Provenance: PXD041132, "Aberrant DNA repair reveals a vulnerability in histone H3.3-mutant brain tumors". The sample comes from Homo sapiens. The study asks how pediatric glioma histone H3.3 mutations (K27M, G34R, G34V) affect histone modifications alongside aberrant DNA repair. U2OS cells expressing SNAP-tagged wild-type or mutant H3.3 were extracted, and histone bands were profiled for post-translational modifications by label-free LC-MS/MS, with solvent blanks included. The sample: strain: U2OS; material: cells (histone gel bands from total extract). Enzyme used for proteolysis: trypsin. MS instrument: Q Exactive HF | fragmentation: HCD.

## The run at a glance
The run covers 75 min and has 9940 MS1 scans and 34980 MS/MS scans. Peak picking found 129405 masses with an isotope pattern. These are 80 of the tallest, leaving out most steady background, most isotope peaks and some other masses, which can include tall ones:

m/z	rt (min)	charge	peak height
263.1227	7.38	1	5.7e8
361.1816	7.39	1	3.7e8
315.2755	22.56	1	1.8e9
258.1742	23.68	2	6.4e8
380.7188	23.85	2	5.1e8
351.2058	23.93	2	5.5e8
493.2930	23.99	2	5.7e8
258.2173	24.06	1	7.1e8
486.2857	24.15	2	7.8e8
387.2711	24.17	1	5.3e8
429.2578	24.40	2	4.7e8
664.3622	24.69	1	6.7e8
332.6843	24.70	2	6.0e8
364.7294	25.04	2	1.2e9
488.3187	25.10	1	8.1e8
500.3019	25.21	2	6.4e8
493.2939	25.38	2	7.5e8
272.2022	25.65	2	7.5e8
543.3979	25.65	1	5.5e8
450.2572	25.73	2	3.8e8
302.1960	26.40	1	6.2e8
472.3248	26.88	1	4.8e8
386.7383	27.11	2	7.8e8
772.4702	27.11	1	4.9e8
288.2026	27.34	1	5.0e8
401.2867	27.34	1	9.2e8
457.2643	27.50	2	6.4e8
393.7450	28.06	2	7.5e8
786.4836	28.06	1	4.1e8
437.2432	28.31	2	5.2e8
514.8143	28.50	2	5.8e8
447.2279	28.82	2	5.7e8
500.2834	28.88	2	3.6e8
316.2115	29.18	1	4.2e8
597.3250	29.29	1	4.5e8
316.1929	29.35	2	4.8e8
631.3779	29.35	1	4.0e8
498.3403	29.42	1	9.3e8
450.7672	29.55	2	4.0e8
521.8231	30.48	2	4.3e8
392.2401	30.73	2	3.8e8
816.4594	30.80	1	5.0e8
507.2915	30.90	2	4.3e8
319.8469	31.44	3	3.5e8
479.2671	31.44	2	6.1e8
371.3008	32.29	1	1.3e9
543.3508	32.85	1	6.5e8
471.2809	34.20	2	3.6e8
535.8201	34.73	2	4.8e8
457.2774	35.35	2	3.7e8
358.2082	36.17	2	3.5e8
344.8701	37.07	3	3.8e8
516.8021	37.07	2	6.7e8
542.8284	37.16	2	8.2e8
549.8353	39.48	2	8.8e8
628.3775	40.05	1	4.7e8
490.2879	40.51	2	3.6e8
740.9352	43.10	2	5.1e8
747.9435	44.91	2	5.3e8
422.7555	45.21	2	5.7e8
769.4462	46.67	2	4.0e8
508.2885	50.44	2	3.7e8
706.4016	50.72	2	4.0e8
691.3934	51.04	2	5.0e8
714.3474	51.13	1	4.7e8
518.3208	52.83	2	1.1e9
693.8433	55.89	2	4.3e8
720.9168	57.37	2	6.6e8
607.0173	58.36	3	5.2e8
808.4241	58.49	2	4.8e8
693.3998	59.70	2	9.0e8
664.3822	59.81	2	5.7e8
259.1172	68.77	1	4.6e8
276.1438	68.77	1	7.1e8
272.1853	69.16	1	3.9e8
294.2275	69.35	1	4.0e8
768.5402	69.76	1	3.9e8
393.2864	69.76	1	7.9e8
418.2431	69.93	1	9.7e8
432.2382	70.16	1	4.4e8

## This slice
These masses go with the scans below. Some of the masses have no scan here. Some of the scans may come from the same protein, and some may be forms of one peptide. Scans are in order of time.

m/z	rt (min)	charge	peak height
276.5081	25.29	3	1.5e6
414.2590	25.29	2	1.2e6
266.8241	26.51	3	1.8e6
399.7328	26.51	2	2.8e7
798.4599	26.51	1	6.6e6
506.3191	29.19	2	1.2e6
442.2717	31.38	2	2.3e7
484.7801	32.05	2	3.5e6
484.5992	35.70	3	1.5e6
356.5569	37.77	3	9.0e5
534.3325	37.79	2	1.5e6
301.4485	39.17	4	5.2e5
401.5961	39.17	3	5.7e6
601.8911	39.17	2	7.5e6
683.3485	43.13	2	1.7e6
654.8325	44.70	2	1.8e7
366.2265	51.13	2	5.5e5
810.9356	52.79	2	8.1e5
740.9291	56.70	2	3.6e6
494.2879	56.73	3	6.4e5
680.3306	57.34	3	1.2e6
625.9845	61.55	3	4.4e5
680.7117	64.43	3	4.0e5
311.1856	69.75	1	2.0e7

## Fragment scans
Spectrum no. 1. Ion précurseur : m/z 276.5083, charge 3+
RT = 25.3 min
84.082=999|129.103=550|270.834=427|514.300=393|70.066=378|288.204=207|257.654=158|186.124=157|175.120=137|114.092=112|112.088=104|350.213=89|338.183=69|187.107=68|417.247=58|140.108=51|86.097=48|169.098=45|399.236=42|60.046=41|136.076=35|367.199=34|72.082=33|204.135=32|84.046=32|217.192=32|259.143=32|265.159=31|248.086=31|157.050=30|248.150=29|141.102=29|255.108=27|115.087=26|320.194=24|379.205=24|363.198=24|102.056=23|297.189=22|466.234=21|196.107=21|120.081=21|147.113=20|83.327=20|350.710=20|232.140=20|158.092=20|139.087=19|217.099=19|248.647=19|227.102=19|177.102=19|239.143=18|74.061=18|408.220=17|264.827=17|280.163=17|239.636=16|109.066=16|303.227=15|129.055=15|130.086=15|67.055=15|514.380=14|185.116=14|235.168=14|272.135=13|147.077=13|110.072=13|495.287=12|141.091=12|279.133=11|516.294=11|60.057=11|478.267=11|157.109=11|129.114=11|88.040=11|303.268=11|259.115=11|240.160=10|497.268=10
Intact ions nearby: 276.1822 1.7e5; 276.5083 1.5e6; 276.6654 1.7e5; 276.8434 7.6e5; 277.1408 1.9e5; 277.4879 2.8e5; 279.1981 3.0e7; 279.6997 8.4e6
ID: KGKPELR
ID confidence: near certain
Source protein: Large ribosomal subunit protein uL14 (RPL23, P62829)
Fragment assignments:
175.120 → y1
288.204 → y2
417.247 → y3
514.300 → y4
257.654 → y4++
350.213 → y6++
186.124 → b2
157.109 → y1-H2O
158.092 → y1-NH3
399.236 → y3-H2O
497.268 → y4-NH3
248.647 → y4-H2O++
169.098 → b2-NH3
270.834 → p-NH3+++
227.102 → internal PE
70.066 → imm. P
84.046 → imm. E-H2O
84.082 → imm. K-NH3
86.097 → imm. L/I
102.056 → imm. E
112.088 → imm. R-NH3
129.114 → imm. R

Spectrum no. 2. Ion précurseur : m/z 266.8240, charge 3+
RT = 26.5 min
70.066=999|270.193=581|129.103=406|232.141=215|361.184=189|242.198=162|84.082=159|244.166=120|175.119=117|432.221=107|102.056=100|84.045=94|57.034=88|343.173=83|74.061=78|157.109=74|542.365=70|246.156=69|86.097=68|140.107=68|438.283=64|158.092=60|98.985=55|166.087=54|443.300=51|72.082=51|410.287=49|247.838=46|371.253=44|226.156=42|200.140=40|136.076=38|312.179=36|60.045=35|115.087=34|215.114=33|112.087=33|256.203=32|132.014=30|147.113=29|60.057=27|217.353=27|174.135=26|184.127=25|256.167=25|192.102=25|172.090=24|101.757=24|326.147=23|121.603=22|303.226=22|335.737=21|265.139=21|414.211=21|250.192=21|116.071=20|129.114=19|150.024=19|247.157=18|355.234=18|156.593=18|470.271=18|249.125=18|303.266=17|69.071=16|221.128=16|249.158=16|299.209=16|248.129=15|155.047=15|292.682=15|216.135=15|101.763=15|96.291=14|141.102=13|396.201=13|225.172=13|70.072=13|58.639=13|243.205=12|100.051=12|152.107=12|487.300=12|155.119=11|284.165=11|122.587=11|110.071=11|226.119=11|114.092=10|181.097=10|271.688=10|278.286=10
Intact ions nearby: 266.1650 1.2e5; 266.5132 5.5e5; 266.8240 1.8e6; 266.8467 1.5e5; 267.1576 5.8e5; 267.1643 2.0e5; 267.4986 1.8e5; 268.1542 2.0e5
ID: RIPAEGR
ID confidence: near certain
Source protein: Glyoxylate reductase/hydroxypyruvate reductase (GRHPR, Q9UBQ7)
Fragment assignments:
175.119 → y1
232.141 → y2
361.184 → y3
181.097 → y3++
432.221 → y4
265.139 → y5++
270.193 → b2
184.127 → b3++
438.283 → b4
284.165 → b5++
157.109 → y1-H2O
158.092 → y1-NH3
215.114 → y2-NH3
343.173 → y3-H2O
172.090 → y3-H2O++
414.211 → y4-H2O
129.114 → a1
242.198 → a2
410.287 → a4
70.066 → imm. P
84.045 → imm. E-H2O
86.097 → imm. L/I
102.056 → imm. E
112.087 → imm. R-NH3

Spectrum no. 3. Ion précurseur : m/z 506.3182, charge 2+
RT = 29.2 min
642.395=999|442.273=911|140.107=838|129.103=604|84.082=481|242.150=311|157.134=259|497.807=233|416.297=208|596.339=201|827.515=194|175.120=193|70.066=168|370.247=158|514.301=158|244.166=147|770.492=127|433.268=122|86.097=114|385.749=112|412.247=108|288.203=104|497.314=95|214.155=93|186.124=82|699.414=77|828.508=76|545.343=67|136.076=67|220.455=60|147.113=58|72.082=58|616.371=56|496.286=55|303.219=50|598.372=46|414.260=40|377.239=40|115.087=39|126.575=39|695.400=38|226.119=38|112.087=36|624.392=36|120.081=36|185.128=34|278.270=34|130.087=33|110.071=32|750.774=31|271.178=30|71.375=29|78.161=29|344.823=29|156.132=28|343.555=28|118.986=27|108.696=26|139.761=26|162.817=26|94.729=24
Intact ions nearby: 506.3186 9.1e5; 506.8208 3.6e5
ID: K(+56.03)GKPELRK
ID confidence: toss-up
Other possibilities: (+56.03)-KGKPELRK (long shot)
Same sequence; the site is what is uncertain.
Source protein: Large ribosomal subunit protein uL14 (RPL23, P62829)
Fragment assignments under the best match:
147.113 → y1
303.219 → y2
416.297 → y3
545.343 → y4
642.395 → y5
770.492 → y6
385.749 → y6++
827.515 → y7
414.260 → y7++
242.150 → b2
370.247 → b3
596.339 → b5
433.268 → b7++
129.103 → y1-H2O
130.087 → y1-NH3
624.392 → y5-H2O
377.239 → y6-NH3++
157.134 → a1
214.155 → a2
497.314 → p-H2O++
497.807 → p-NH3++
186.124 → internal GK
496.286 → internal PELR
70.066 → imm. P
84.082 → imm. K-NH3
86.097 → imm. L/I
112.087 → imm. R-NH3

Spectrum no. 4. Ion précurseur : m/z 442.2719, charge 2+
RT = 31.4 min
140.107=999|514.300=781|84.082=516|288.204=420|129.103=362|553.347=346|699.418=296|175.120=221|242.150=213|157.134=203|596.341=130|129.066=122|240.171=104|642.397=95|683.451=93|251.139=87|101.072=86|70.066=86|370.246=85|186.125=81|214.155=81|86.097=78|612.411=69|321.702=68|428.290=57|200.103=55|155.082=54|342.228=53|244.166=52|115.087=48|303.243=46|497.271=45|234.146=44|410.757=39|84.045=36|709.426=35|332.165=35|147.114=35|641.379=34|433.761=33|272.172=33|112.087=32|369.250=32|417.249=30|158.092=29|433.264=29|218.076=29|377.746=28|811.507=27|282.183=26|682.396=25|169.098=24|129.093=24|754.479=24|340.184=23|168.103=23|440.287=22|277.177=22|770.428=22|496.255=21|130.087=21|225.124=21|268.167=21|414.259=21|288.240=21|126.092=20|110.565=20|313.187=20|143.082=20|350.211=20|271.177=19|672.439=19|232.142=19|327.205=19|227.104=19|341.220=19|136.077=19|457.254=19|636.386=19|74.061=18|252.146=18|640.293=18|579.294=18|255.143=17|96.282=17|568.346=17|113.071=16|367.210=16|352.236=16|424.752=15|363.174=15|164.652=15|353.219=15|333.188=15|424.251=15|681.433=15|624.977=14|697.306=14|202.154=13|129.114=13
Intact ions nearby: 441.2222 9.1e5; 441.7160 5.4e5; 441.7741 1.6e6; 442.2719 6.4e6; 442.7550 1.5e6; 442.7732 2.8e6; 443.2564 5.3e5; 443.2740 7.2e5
Against scan 1, the neutral mass is about 56.03 Da heavier. Recurring here: scan 1's y1, y2, y3, y4 and y6++. Shifted by that mass: that scan's b2 to 242.150.
ID: K(+56.03)GKPELR
ID confidence: likely
Other possibilities: (+56.03)-KGKPELR (long shot)
Same sequence; the site is what is uncertain.
Source protein: Large ribosomal subunit protein uL14 (RPL23, P62829)
Fragment assignments under the best match:
175.120 → y1
288.204 → y2
417.249 → y3
514.300 → y4
642.397 → y5
321.702 → y5++
699.418 → y6
350.211 → y6++
242.150 → b2
370.246 → b3
596.341 → b5
709.426 → b6
158.092 → y1-NH3
271.177 → y2-NH3
497.271 → y4-NH3
313.187 → y5-NH3++
682.396 → y6-NH3
225.124 → b2-NH3
352.236 → b3-H2O
353.219 → b3-NH3
157.134 → a1
214.155 → a2
568.346 → a5
681.433 → a6
433.264 → p-H2O++
433.761 → p-NH3++
186.125 → internal GK
227.104 → internal PE
70.066 → imm. P
84.045 → imm. E-H2O
84.082 → imm. K-NH3
86.097 → imm. L/I
112.087 → imm. R-NH3
129.114 → imm. R

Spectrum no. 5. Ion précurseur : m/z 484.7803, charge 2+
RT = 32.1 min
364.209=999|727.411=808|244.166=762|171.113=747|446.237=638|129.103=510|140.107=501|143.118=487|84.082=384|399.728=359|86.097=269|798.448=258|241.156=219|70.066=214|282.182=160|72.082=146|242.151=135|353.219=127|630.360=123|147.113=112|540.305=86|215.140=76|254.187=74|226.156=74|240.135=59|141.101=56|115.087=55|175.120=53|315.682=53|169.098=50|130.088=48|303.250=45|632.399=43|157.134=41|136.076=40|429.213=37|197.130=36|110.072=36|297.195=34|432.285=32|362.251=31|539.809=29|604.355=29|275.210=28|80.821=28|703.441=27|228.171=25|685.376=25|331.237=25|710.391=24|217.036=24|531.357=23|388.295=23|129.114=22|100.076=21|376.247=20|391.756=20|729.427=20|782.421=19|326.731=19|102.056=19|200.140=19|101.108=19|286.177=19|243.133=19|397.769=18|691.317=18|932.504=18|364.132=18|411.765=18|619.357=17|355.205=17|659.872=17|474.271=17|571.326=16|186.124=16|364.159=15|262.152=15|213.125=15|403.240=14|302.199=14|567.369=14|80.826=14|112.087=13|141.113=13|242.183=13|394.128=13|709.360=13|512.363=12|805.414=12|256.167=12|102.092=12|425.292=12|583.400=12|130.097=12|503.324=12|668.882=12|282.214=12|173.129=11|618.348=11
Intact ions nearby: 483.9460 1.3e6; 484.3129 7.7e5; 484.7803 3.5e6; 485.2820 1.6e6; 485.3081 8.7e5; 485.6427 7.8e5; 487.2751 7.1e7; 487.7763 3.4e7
ID: AVAPK(+56.03)PSSR
ID confidence: very likely
Source protein: NADH dehydrogenase [ubiquinone] iron-sulfur protein 7, mitochondrial (NDUFS7, O75251)
Fragment assignments:
175.120 → y1
262.152 → y2
446.237 → y4
630.360 → y5
315.682 → y5++
727.411 → y6
364.209 → y6++
798.448 → y7
399.728 → y7++
171.113 → b2
242.151 → b3
429.213 → y4-NH3
710.391 → y6-NH3
355.205 → y6-H2O++
143.118 → a2
141.101 → internal AP-CO
169.098 → internal AP
254.187 → internal PK(+56.03)-CO
282.182 → internal PK(+56.03)
353.219 → internal APK(+56.03)
70.066 → imm. P
72.082 → imm. V
112.087 → imm. R-NH3
129.114 → imm. R

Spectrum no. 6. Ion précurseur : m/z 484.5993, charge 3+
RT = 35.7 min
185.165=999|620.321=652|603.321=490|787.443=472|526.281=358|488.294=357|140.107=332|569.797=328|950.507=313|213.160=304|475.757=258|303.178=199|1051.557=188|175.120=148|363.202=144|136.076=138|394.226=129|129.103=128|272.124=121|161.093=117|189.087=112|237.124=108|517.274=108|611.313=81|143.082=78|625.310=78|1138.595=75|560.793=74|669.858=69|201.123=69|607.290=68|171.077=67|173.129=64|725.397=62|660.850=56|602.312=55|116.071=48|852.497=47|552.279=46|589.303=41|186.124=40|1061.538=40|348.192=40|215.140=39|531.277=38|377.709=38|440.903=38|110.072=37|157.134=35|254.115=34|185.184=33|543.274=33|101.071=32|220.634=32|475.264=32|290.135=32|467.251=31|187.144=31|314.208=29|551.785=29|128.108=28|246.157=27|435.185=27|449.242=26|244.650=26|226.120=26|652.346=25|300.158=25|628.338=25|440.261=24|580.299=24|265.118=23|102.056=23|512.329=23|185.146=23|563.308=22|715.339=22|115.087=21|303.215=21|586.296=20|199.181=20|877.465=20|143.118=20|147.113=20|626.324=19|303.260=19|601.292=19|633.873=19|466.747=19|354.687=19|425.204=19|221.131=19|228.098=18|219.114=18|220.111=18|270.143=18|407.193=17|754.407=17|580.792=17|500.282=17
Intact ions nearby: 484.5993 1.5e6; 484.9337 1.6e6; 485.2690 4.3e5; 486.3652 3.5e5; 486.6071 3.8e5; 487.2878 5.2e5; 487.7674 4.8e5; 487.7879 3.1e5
ID: IVTSTYK(+56.03)DGKGAR
ID confidence: very likely
Source protein: Cathepsin Z (CTSZ, Q9UBR2)
Fragment assignments:
175.120 → y1
246.157 → y2
303.178 → y3
488.294 → y5
244.650 → y5++
603.321 → y6
787.443 → y7
394.226 → y7++
950.507 → y8
475.757 → y8++
1051.557 → y9
526.281 → y9++
1138.595 → y10
569.797 → y10++
620.321 → y11++
669.858 → y12++
213.160 → b2
314.208 → b3
586.296 → y6-NH3
466.747 → y8-H2O++
517.274 → y9-H2O++
560.793 → y10-H2O++
611.313 → y11-H2O++
660.850 → y12-H2O++
185.165 → a2
161.093 → internal TS-CO
171.077 → internal TS-H2O
173.129 → internal VT-CO
186.124 → internal GK
189.087 → internal TS
201.123 → internal VT
237.124 → internal TY-CO
265.118 → internal TY
272.124 → internal TST-H2O
290.135 → internal TST
300.158 → internal K(+56.03)D
348.192 → internal YK(+56.03)
449.242 → internal TYK(+56.03)
136.076 → imm. Y

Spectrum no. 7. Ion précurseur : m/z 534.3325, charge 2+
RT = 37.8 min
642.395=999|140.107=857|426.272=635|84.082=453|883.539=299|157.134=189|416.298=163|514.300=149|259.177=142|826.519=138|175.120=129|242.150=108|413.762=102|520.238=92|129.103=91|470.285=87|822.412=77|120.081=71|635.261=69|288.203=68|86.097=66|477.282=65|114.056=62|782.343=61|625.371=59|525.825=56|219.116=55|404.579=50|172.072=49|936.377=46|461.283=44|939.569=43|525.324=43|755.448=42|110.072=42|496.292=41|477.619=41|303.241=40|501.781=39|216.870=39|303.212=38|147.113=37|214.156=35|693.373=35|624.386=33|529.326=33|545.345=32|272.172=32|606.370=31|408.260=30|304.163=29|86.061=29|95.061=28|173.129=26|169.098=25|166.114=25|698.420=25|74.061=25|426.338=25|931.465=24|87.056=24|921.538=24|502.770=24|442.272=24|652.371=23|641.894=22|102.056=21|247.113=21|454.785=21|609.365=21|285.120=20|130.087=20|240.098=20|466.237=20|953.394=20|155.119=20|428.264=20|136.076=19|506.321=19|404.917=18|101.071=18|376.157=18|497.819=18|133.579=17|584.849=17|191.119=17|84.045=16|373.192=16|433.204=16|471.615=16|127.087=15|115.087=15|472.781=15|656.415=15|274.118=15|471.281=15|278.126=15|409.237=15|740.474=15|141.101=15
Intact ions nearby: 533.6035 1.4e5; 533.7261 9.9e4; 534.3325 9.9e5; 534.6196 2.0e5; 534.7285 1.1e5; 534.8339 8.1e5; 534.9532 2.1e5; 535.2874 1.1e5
ID: K(+56.03)GK(+56.03)PELRK
ID confidence: very likely
Source protein: Large ribosomal subunit protein uL14 (RPL23, P62829)
Fragment assignments:
147.113 → y1
303.212 → y2
416.298 → y3
545.345 → y4
642.395 → y5
826.519 → y6
413.762 → y6++
883.539 → y7
442.272 → y7++
242.150 → b2
426.272 → b3
652.371 → b5
461.283 → b7++
129.103 → y1-H2O
130.087 → y1-NH3
624.386 → y5-H2O
625.371 → y5-NH3
408.260 → b3-H2O
157.134 → a1
214.156 → a2
525.324 → p-H2O++
525.825 → p-NH3++
496.292 → internal PELR
84.045 → imm. E-H2O
84.082 → imm. K-NH3
86.097 → imm. L/I
102.056 → imm. E

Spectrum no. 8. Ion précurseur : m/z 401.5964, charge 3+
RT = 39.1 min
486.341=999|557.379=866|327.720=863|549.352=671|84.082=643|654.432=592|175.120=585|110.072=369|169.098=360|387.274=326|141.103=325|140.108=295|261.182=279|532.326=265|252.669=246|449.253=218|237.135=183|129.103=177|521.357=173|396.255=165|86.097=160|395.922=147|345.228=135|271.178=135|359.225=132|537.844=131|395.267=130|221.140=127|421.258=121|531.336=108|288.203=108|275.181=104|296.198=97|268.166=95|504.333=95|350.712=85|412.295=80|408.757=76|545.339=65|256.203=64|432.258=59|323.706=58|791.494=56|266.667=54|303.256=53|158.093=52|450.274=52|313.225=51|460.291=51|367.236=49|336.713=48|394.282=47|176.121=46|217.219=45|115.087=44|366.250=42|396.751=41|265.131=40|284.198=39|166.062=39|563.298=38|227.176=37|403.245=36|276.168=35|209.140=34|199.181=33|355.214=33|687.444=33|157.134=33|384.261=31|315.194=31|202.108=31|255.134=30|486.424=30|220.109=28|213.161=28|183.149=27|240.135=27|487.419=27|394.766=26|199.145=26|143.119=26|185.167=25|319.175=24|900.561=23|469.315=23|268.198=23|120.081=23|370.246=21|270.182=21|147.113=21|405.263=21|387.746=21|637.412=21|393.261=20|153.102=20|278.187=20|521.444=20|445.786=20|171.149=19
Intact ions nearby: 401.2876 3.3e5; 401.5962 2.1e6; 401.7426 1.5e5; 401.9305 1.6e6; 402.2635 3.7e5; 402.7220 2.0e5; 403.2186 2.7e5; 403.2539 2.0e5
ID: KK(+56.03)VHPAVVIR
ID confidence: very likely
Source protein: Large ribosomal subunit protein uL14 (RPL23, P62829)
Fragment assignments:
175.120 → y1
288.203 → y2
387.274 → y3
486.341 → y4
557.379 → y5
654.432 → y6
327.720 → y6++
791.494 → y7
445.786 → y8++
537.844 → y9++
313.225 → b2
412.295 → b3
549.352 → b4
275.181 → b4++
323.706 → b5++
359.225 → b6++
408.757 → b7++
158.093 → y1-NH3
271.178 → y2-NH3
370.246 → y3-NH3
469.315 → y4-NH3
296.198 → b2-NH3
394.282 → b3-H2O
395.267 → b3-NH3
532.326 → b4-NH3
266.667 → b4-NH3++
315.194 → b5-NH3++
350.712 → b6-NH3++
521.357 → a4
395.922 → p-NH3+++
141.103 → internal PA-CO
169.098 → internal PA
171.149 → internal VV-CO
185.167 → internal VI-CO
199.145 → internal VV
209.140 → internal VH-CO
213.161 → internal VI
237.135 → internal VH
256.203 → internal K(+56.03)V-CO
268.166 → internal PAV
270.182 → internal AVV
284.198 → internal K(+56.03)V
367.236 → internal PAVV
421.258 → internal K(+56.03)VH
84.082 → imm. K-NH3
86.097 → imm. L/I
110.072 → imm. H
176.121 → y1 iso1
396.255 → p-NH3+++ iso1

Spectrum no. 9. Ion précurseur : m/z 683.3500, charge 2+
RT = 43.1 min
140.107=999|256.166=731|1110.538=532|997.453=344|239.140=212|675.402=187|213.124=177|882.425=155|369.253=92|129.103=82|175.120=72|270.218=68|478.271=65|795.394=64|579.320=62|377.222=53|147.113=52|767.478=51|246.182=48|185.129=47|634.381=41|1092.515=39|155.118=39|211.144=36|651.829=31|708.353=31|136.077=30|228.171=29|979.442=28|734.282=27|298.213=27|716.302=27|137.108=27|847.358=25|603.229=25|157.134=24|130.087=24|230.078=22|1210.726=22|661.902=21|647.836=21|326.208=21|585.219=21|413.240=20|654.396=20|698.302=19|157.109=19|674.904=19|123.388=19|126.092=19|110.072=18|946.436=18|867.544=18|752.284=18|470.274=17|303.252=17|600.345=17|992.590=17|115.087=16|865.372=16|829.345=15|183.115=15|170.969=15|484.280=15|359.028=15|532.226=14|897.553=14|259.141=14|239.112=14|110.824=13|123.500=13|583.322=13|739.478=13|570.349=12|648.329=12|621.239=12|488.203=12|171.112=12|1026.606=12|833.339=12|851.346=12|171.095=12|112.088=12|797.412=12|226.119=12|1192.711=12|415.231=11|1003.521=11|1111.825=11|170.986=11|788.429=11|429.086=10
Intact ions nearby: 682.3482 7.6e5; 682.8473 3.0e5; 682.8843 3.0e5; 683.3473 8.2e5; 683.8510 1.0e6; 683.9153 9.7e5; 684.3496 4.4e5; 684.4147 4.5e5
ID: AK(+56.03)LDSSETTMVK
ID confidence: very likely
Source protein: SUMO-activating enzyme subunit 1 (SAE1, Q9UBE0)
Fragment assignments:
147.113 → y1
246.182 → y2
377.222 → y3
478.271 → y4
579.320 → y5
795.394 → y7
882.425 → y8
997.453 → y9
1110.538 → y10
647.836 → y11++
256.166 → b2
369.253 → b3
484.280 → b4
129.103 → y1-H2O
130.087 → y1-NH3
979.442 → y9-H2O
239.140 → b2-NH3
228.171 → a2
270.218 → internal K(+56.03)L-CO
298.213 → internal K(+56.03)L
413.240 → internal K(+56.03)LD

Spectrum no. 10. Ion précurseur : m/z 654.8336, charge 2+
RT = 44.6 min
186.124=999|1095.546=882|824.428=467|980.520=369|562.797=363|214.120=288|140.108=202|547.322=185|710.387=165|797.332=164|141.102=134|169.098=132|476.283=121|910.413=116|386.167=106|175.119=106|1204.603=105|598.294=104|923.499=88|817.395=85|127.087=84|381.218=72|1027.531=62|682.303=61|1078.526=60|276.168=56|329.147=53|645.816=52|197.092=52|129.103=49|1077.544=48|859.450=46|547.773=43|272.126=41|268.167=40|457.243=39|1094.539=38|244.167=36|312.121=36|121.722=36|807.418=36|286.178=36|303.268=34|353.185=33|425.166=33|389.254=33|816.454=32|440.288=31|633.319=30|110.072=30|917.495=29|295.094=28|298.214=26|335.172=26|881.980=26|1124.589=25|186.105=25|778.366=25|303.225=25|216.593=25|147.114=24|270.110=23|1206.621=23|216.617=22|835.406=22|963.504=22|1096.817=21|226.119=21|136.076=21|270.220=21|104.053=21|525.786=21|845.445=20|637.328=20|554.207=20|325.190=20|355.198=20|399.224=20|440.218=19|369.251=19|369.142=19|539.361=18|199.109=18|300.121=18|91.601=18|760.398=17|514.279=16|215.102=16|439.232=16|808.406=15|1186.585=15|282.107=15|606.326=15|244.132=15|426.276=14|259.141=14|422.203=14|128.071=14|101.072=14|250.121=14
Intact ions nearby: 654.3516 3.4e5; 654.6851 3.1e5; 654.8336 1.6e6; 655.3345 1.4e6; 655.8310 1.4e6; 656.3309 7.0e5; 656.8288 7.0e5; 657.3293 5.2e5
ID: NVDGVNYASITR
ID confidence: near certain
Source protein: Cathepsin Z (CTSZ, Q9UBR2)
Fragment assignments:
175.119 → y1
276.168 → y2
389.254 → y3
476.283 → y4
547.322 → y5
710.387 → y6
824.428 → y7
923.499 → y8
980.520 → y9
1095.546 → y10
214.120 → b2
329.147 → b3
386.167 → b4
259.141 → y2-NH3
1077.544 → y10-H2O
1078.526 → y10-NH3
197.092 → b2-NH3
312.121 → b3-NH3
369.142 → b4-NH3
186.124 → a2
215.102 → internal VD
272.126 → internal VDG
136.076 → imm. Y

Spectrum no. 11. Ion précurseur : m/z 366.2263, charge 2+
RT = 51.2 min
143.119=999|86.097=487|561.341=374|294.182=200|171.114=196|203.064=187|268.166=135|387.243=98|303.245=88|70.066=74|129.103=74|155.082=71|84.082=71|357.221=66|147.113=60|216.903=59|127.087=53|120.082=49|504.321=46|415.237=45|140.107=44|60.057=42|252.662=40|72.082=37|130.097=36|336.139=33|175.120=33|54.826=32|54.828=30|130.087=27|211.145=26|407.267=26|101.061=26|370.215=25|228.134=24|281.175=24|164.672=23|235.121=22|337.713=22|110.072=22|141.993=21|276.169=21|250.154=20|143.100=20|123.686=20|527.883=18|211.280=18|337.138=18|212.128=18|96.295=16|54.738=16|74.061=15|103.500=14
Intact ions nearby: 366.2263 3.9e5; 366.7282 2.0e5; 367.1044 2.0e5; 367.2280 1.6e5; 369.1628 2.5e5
ID: GLGPLFK
ID confidence: very likely
Source protein: Coatomer subunit gamma-1 (COPG1, Q9Y678)
Fragment assignments:
147.113 → y1
294.182 → y2
407.267 → y3
504.321 → y4
252.662 → y4++
561.341 → y5
281.175 → y5++
337.713 → y6++
171.114 → b2
228.134 → b3
129.103 → y1-H2O
130.087 → y1-NH3
276.169 → y2-H2O
143.119 → a2
357.221 → p-H2O++
127.087 → internal GP-CO
155.082 → internal GP
211.145 → internal PL
268.166 → internal LGP
415.237 → internal GPLF
70.066 → imm. P
84.082 → imm. K-NH3
86.097 → imm. L/I
120.082 → imm. F

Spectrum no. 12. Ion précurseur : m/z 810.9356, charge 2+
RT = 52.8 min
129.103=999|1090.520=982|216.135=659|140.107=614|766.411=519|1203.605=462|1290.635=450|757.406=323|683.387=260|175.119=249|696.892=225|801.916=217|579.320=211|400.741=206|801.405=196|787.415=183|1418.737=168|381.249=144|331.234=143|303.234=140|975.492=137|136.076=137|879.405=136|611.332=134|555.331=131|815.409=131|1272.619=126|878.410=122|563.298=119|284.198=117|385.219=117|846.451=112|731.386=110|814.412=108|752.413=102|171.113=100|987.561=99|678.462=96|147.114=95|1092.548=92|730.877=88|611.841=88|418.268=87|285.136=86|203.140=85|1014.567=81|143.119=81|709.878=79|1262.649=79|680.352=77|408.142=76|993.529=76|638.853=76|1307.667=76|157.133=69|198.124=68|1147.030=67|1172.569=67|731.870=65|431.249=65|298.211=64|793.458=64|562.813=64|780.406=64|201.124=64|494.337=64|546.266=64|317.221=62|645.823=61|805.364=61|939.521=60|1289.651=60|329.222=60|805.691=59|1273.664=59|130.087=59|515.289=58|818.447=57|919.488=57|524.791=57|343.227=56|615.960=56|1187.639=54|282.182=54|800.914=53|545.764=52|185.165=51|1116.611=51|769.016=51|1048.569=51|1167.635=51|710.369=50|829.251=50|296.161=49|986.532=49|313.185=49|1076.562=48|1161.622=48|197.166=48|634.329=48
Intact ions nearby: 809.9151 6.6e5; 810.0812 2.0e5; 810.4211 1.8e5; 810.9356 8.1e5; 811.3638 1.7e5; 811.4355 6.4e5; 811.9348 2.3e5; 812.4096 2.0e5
ID: RVEGIQYEDISKLA
ID confidence: near certain
Source protein: DNA/RNA-binding protein KIN17 (KIN, O60870)
Fragment assignments:
203.140 → y2
331.234 → y3
418.268 → y4
385.219 → b3
555.331 → b5
683.387 → b6
846.451 → b7
975.492 → b8
1090.520 → b9
545.764 → b9++
1203.605 → b10
1290.635 → b11
645.823 → b11++
1418.737 → b12
709.878 → b12++
766.411 → b13++
757.406 → y7-H2O
1161.622 → y10-H2O
1272.619 → b11-H2O
1262.649 → a11
329.222 → internal ISK
408.142 → internal YED
136.076 → imm. Y
546.266 → b9++ iso1

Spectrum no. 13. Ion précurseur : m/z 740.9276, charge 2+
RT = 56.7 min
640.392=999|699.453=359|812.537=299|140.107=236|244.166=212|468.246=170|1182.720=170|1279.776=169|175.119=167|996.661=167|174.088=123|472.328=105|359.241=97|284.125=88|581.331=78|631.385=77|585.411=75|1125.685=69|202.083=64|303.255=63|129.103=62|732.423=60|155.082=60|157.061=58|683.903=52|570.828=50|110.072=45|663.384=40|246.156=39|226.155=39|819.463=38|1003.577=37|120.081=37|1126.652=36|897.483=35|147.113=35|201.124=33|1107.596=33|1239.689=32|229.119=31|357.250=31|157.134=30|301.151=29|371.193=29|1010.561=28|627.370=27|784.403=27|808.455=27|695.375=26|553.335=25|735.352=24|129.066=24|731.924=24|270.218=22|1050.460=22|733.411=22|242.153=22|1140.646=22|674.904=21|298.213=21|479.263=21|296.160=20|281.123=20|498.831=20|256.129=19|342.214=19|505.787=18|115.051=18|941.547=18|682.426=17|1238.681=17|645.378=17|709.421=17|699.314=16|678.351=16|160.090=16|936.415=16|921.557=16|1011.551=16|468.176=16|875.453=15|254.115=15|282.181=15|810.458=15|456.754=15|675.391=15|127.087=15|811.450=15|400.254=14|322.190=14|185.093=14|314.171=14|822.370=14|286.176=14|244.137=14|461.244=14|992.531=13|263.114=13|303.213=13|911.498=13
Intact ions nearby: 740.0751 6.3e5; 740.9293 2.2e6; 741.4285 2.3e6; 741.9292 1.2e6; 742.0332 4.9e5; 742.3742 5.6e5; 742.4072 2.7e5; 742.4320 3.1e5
ID: NSPGEK(+56.03)INLLK(+56.03)R
ID confidence: very likely
Source protein: Interferon-inducible double-stranded RNA-dependent protein kinase activator A (PRKRA, O75569)
Fragment assignments:
175.119 → y1
359.241 → y2
472.328 → y3
585.411 → y4
699.453 → y5
812.537 → y6
996.661 → y7
498.831 → y7++
1182.720 → y9
1279.776 → y10
640.392 → y10++
683.903 → y11++
202.083 → b2
342.214 → y2-NH3
682.426 → y5-NH3
631.385 → y10-H2O++
674.904 → y11-H2O++
675.391 → y11-NH3++
281.123 → b3-H2O
468.176 → b5-NH3
174.088 → a2
731.924 → p-H2O++
732.423 → p-NH3++
127.087 → internal PG-CO
155.082 → internal PG
185.093 → internal SP
270.218 → internal K(+56.03)I-CO
284.125 → internal PGE
286.176 → internal EK(+56.03)-CO
296.160 → internal EK(+56.03)-H2O
298.213 → internal K(+56.03)I
314.171 → internal EK(+56.03)
371.193 → internal GEK(+56.03)
468.246 → internal PGEK(+56.03)
581.331 → internal PGEK(+56.03)I
695.375 → internal PGEK(+56.03)IN

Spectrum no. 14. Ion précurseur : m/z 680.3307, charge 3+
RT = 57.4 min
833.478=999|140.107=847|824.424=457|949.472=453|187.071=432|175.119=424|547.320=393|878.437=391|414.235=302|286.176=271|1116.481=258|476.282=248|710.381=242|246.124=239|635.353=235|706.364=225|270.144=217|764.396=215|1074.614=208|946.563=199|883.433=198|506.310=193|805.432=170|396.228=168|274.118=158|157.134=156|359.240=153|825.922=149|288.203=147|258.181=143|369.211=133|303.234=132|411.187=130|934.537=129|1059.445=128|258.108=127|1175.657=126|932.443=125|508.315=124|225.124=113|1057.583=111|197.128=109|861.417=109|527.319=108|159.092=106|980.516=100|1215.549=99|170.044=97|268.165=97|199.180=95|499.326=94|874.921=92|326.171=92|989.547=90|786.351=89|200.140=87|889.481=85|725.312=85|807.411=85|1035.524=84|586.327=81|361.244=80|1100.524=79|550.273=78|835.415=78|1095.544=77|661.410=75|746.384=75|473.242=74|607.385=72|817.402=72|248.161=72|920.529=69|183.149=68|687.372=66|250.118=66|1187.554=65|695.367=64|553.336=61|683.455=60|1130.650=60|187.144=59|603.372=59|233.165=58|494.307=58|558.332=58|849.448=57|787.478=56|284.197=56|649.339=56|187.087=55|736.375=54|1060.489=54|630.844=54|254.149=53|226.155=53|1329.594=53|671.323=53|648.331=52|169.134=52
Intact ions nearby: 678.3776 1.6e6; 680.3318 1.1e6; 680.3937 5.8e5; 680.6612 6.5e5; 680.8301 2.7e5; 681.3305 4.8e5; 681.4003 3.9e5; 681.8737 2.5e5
Relative to scan 10, the neutral mass is about 730.32 Da heavier. Recurring here: scan 10's y1, y4, y5, y6, y7, y9 and y10. Shifted by that mass: that scan's b4 to 1116.481 (b9 here).
ID: SWDWRNVDGVNYASITR
ID confidence: near certain
Source protein: Cathepsin Z (CTSZ, Q9UBR2)
Fragment assignments:
175.119 → y1
476.282 → y4
547.320 → y5
710.381 → y6
824.424 → y7
980.516 → y9
1095.544 → y10
825.922 → y14++
883.433 → y15++
274.118 → b2
1116.481 → b9
1215.549 → b10
1329.594 → b11
817.402 → y14-NH3++
874.921 → y15-NH3++
246.124 → a2
1187.554 → a10
159.092 → imm. W

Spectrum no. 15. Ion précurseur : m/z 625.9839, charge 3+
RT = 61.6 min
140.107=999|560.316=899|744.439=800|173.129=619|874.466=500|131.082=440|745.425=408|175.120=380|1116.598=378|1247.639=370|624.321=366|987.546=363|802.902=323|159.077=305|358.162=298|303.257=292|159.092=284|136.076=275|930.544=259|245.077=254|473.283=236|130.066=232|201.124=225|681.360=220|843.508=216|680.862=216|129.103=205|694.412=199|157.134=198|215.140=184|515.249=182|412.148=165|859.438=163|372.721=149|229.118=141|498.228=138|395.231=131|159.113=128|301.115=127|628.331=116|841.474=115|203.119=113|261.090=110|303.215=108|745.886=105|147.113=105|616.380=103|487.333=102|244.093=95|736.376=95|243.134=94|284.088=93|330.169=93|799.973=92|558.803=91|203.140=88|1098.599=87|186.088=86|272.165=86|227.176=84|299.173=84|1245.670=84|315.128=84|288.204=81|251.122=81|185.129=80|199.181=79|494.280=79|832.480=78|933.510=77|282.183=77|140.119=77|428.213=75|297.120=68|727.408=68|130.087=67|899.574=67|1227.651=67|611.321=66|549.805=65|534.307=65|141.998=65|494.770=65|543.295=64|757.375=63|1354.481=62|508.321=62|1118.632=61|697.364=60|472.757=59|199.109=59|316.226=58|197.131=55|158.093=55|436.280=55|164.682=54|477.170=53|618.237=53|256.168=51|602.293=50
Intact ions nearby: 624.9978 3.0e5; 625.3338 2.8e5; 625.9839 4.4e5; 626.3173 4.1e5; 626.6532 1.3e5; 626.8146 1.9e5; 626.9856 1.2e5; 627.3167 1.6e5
ID: SALDEIMEIEEEK(+56.03)KR
ID confidence: very likely
Source protein: DNA/RNA-binding protein KIN17 (KIN, O60870)
Fragment assignments:
175.120 → y1
303.215 → y2
487.333 → y3
616.380 → y4
745.425 → y5
874.466 → y6
987.546 → y7
494.280 → y7++
1116.598 → y8
558.803 → y8++
1247.639 → y9
624.321 → y9++
680.862 → y10++
802.902 → y12++
859.438 → y13++
159.077 → b2
272.165 → b3
158.093 → y1-NH3
727.408 → y5-H2O
1098.599 → y8-H2O
736.376 → y11-H2O++
498.228 → b5-H2O
131.082 → a2
358.162 → internal LDE
681.360 → y10++ iso1

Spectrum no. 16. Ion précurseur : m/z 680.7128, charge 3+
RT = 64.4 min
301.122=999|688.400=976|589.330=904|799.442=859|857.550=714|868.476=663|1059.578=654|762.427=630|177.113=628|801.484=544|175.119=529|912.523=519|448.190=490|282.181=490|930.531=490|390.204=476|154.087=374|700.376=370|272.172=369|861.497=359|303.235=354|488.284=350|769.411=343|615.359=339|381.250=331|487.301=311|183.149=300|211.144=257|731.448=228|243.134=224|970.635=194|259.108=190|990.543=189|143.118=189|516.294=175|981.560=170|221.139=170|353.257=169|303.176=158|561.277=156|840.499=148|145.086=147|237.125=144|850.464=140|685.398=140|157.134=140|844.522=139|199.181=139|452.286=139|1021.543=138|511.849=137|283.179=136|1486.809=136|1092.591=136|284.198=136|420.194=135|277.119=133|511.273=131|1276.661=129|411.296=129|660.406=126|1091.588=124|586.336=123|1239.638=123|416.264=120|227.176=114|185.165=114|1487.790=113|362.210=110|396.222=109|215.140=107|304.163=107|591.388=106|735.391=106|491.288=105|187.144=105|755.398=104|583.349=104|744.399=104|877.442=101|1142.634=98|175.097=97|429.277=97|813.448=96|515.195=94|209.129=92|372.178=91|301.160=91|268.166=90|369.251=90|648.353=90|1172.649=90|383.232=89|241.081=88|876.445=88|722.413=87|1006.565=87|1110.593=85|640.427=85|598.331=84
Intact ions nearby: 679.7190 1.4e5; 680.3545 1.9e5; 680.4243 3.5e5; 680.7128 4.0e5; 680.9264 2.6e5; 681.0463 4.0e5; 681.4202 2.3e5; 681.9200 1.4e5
ID: LIK(+56.03)GDGEVLEEIVTK(+56.03)ER
ID confidence: very likely
Source protein: ADP-ribosylation factor-like protein 6-interacting protein 4 (ARL6IP4, Q66PJ3)
Fragment assignments:
175.119 → y1
304.163 → y2
488.284 → y3
589.330 → y4
688.400 → y5
801.484 → y6
930.531 → y7
1059.578 → y8
1172.649 → y9
227.176 → b2
411.296 → b3
583.349 → b5
769.411 → b7
868.476 → b8
981.560 → b9
491.288 → b9++
1110.593 → b10
1239.638 → b11
912.523 → y7-H2O
850.464 → b8-H2O
1092.591 → b10-H2O
199.181 → a2
372.178 → internal LEE

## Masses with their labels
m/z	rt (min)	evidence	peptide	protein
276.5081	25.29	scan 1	KGKPELR	RPL23
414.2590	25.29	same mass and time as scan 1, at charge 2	KGKPELR	RPL23
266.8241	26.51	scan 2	RIPAEGR	GRHPR
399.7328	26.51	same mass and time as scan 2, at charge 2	RIPAEGR	GRHPR
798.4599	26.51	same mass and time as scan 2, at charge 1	RIPAEGR	GRHPR
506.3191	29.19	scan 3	K(+56.03)GKPELRK (site uncertain)	RPL23
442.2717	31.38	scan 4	K(+56.03)GKPELR (site uncertain)	RPL23
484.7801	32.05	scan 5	AVAPK(+56.03)PSSR	NDUFS7
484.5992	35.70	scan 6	IVTSTYK(+56.03)DGKGAR	CTSZ
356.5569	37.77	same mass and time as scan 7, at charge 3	K(+56.03)GK(+56.03)PELRK	RPL23
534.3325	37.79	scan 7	K(+56.03)GK(+56.03)PELRK	RPL23
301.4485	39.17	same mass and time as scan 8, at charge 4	KK(+56.03)VHPAVVIR	RPL23
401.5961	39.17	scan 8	KK(+56.03)VHPAVVIR	RPL23
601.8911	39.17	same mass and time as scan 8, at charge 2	KK(+56.03)VHPAVVIR	RPL23
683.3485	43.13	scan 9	AK(+56.03)LDSSETTMVK	SAE1
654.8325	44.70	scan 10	NVDGVNYASITR	CTSZ
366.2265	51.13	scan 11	GLGPLFK	COPG1
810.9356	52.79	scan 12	RVEGIQYEDISKLA	KIN
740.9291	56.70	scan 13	NSPGEK(+56.03)INLLK(+56.03)R	PRKRA
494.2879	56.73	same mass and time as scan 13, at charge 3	NSPGEK(+56.03)INLLK(+56.03)R	PRKRA
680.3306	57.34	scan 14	SWDWRNVDGVNYASITR	CTSZ
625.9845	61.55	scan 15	SALDEIMEIEEEK(+56.03)KR	KIN
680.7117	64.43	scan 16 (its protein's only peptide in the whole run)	LIK(+56.03)GDGEVLEEIVTK(+56.03)ER	ARL6IP4 (rests on one peptide)
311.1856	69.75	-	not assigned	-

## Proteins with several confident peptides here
- Scans 1, 3, 4, 7 and 8: 3 peptides of Large ribosomal subunit protein uL14 (RPL23, P62829). These scans cover residues 67-83 of its 140 residues.
- Scans 6, 10 and 14: 3 peptides of Cathepsin Z (CTSZ, Q9UBR2). These scans cover residues 65-81 and 275-287 of its 303 residues.
- Scans 12 and 15: 2 peptides of DNA/RNA-binding protein KIN17 (KIN, O60870). These scans cover residues 259-273 and 380-393 of its 393 residues.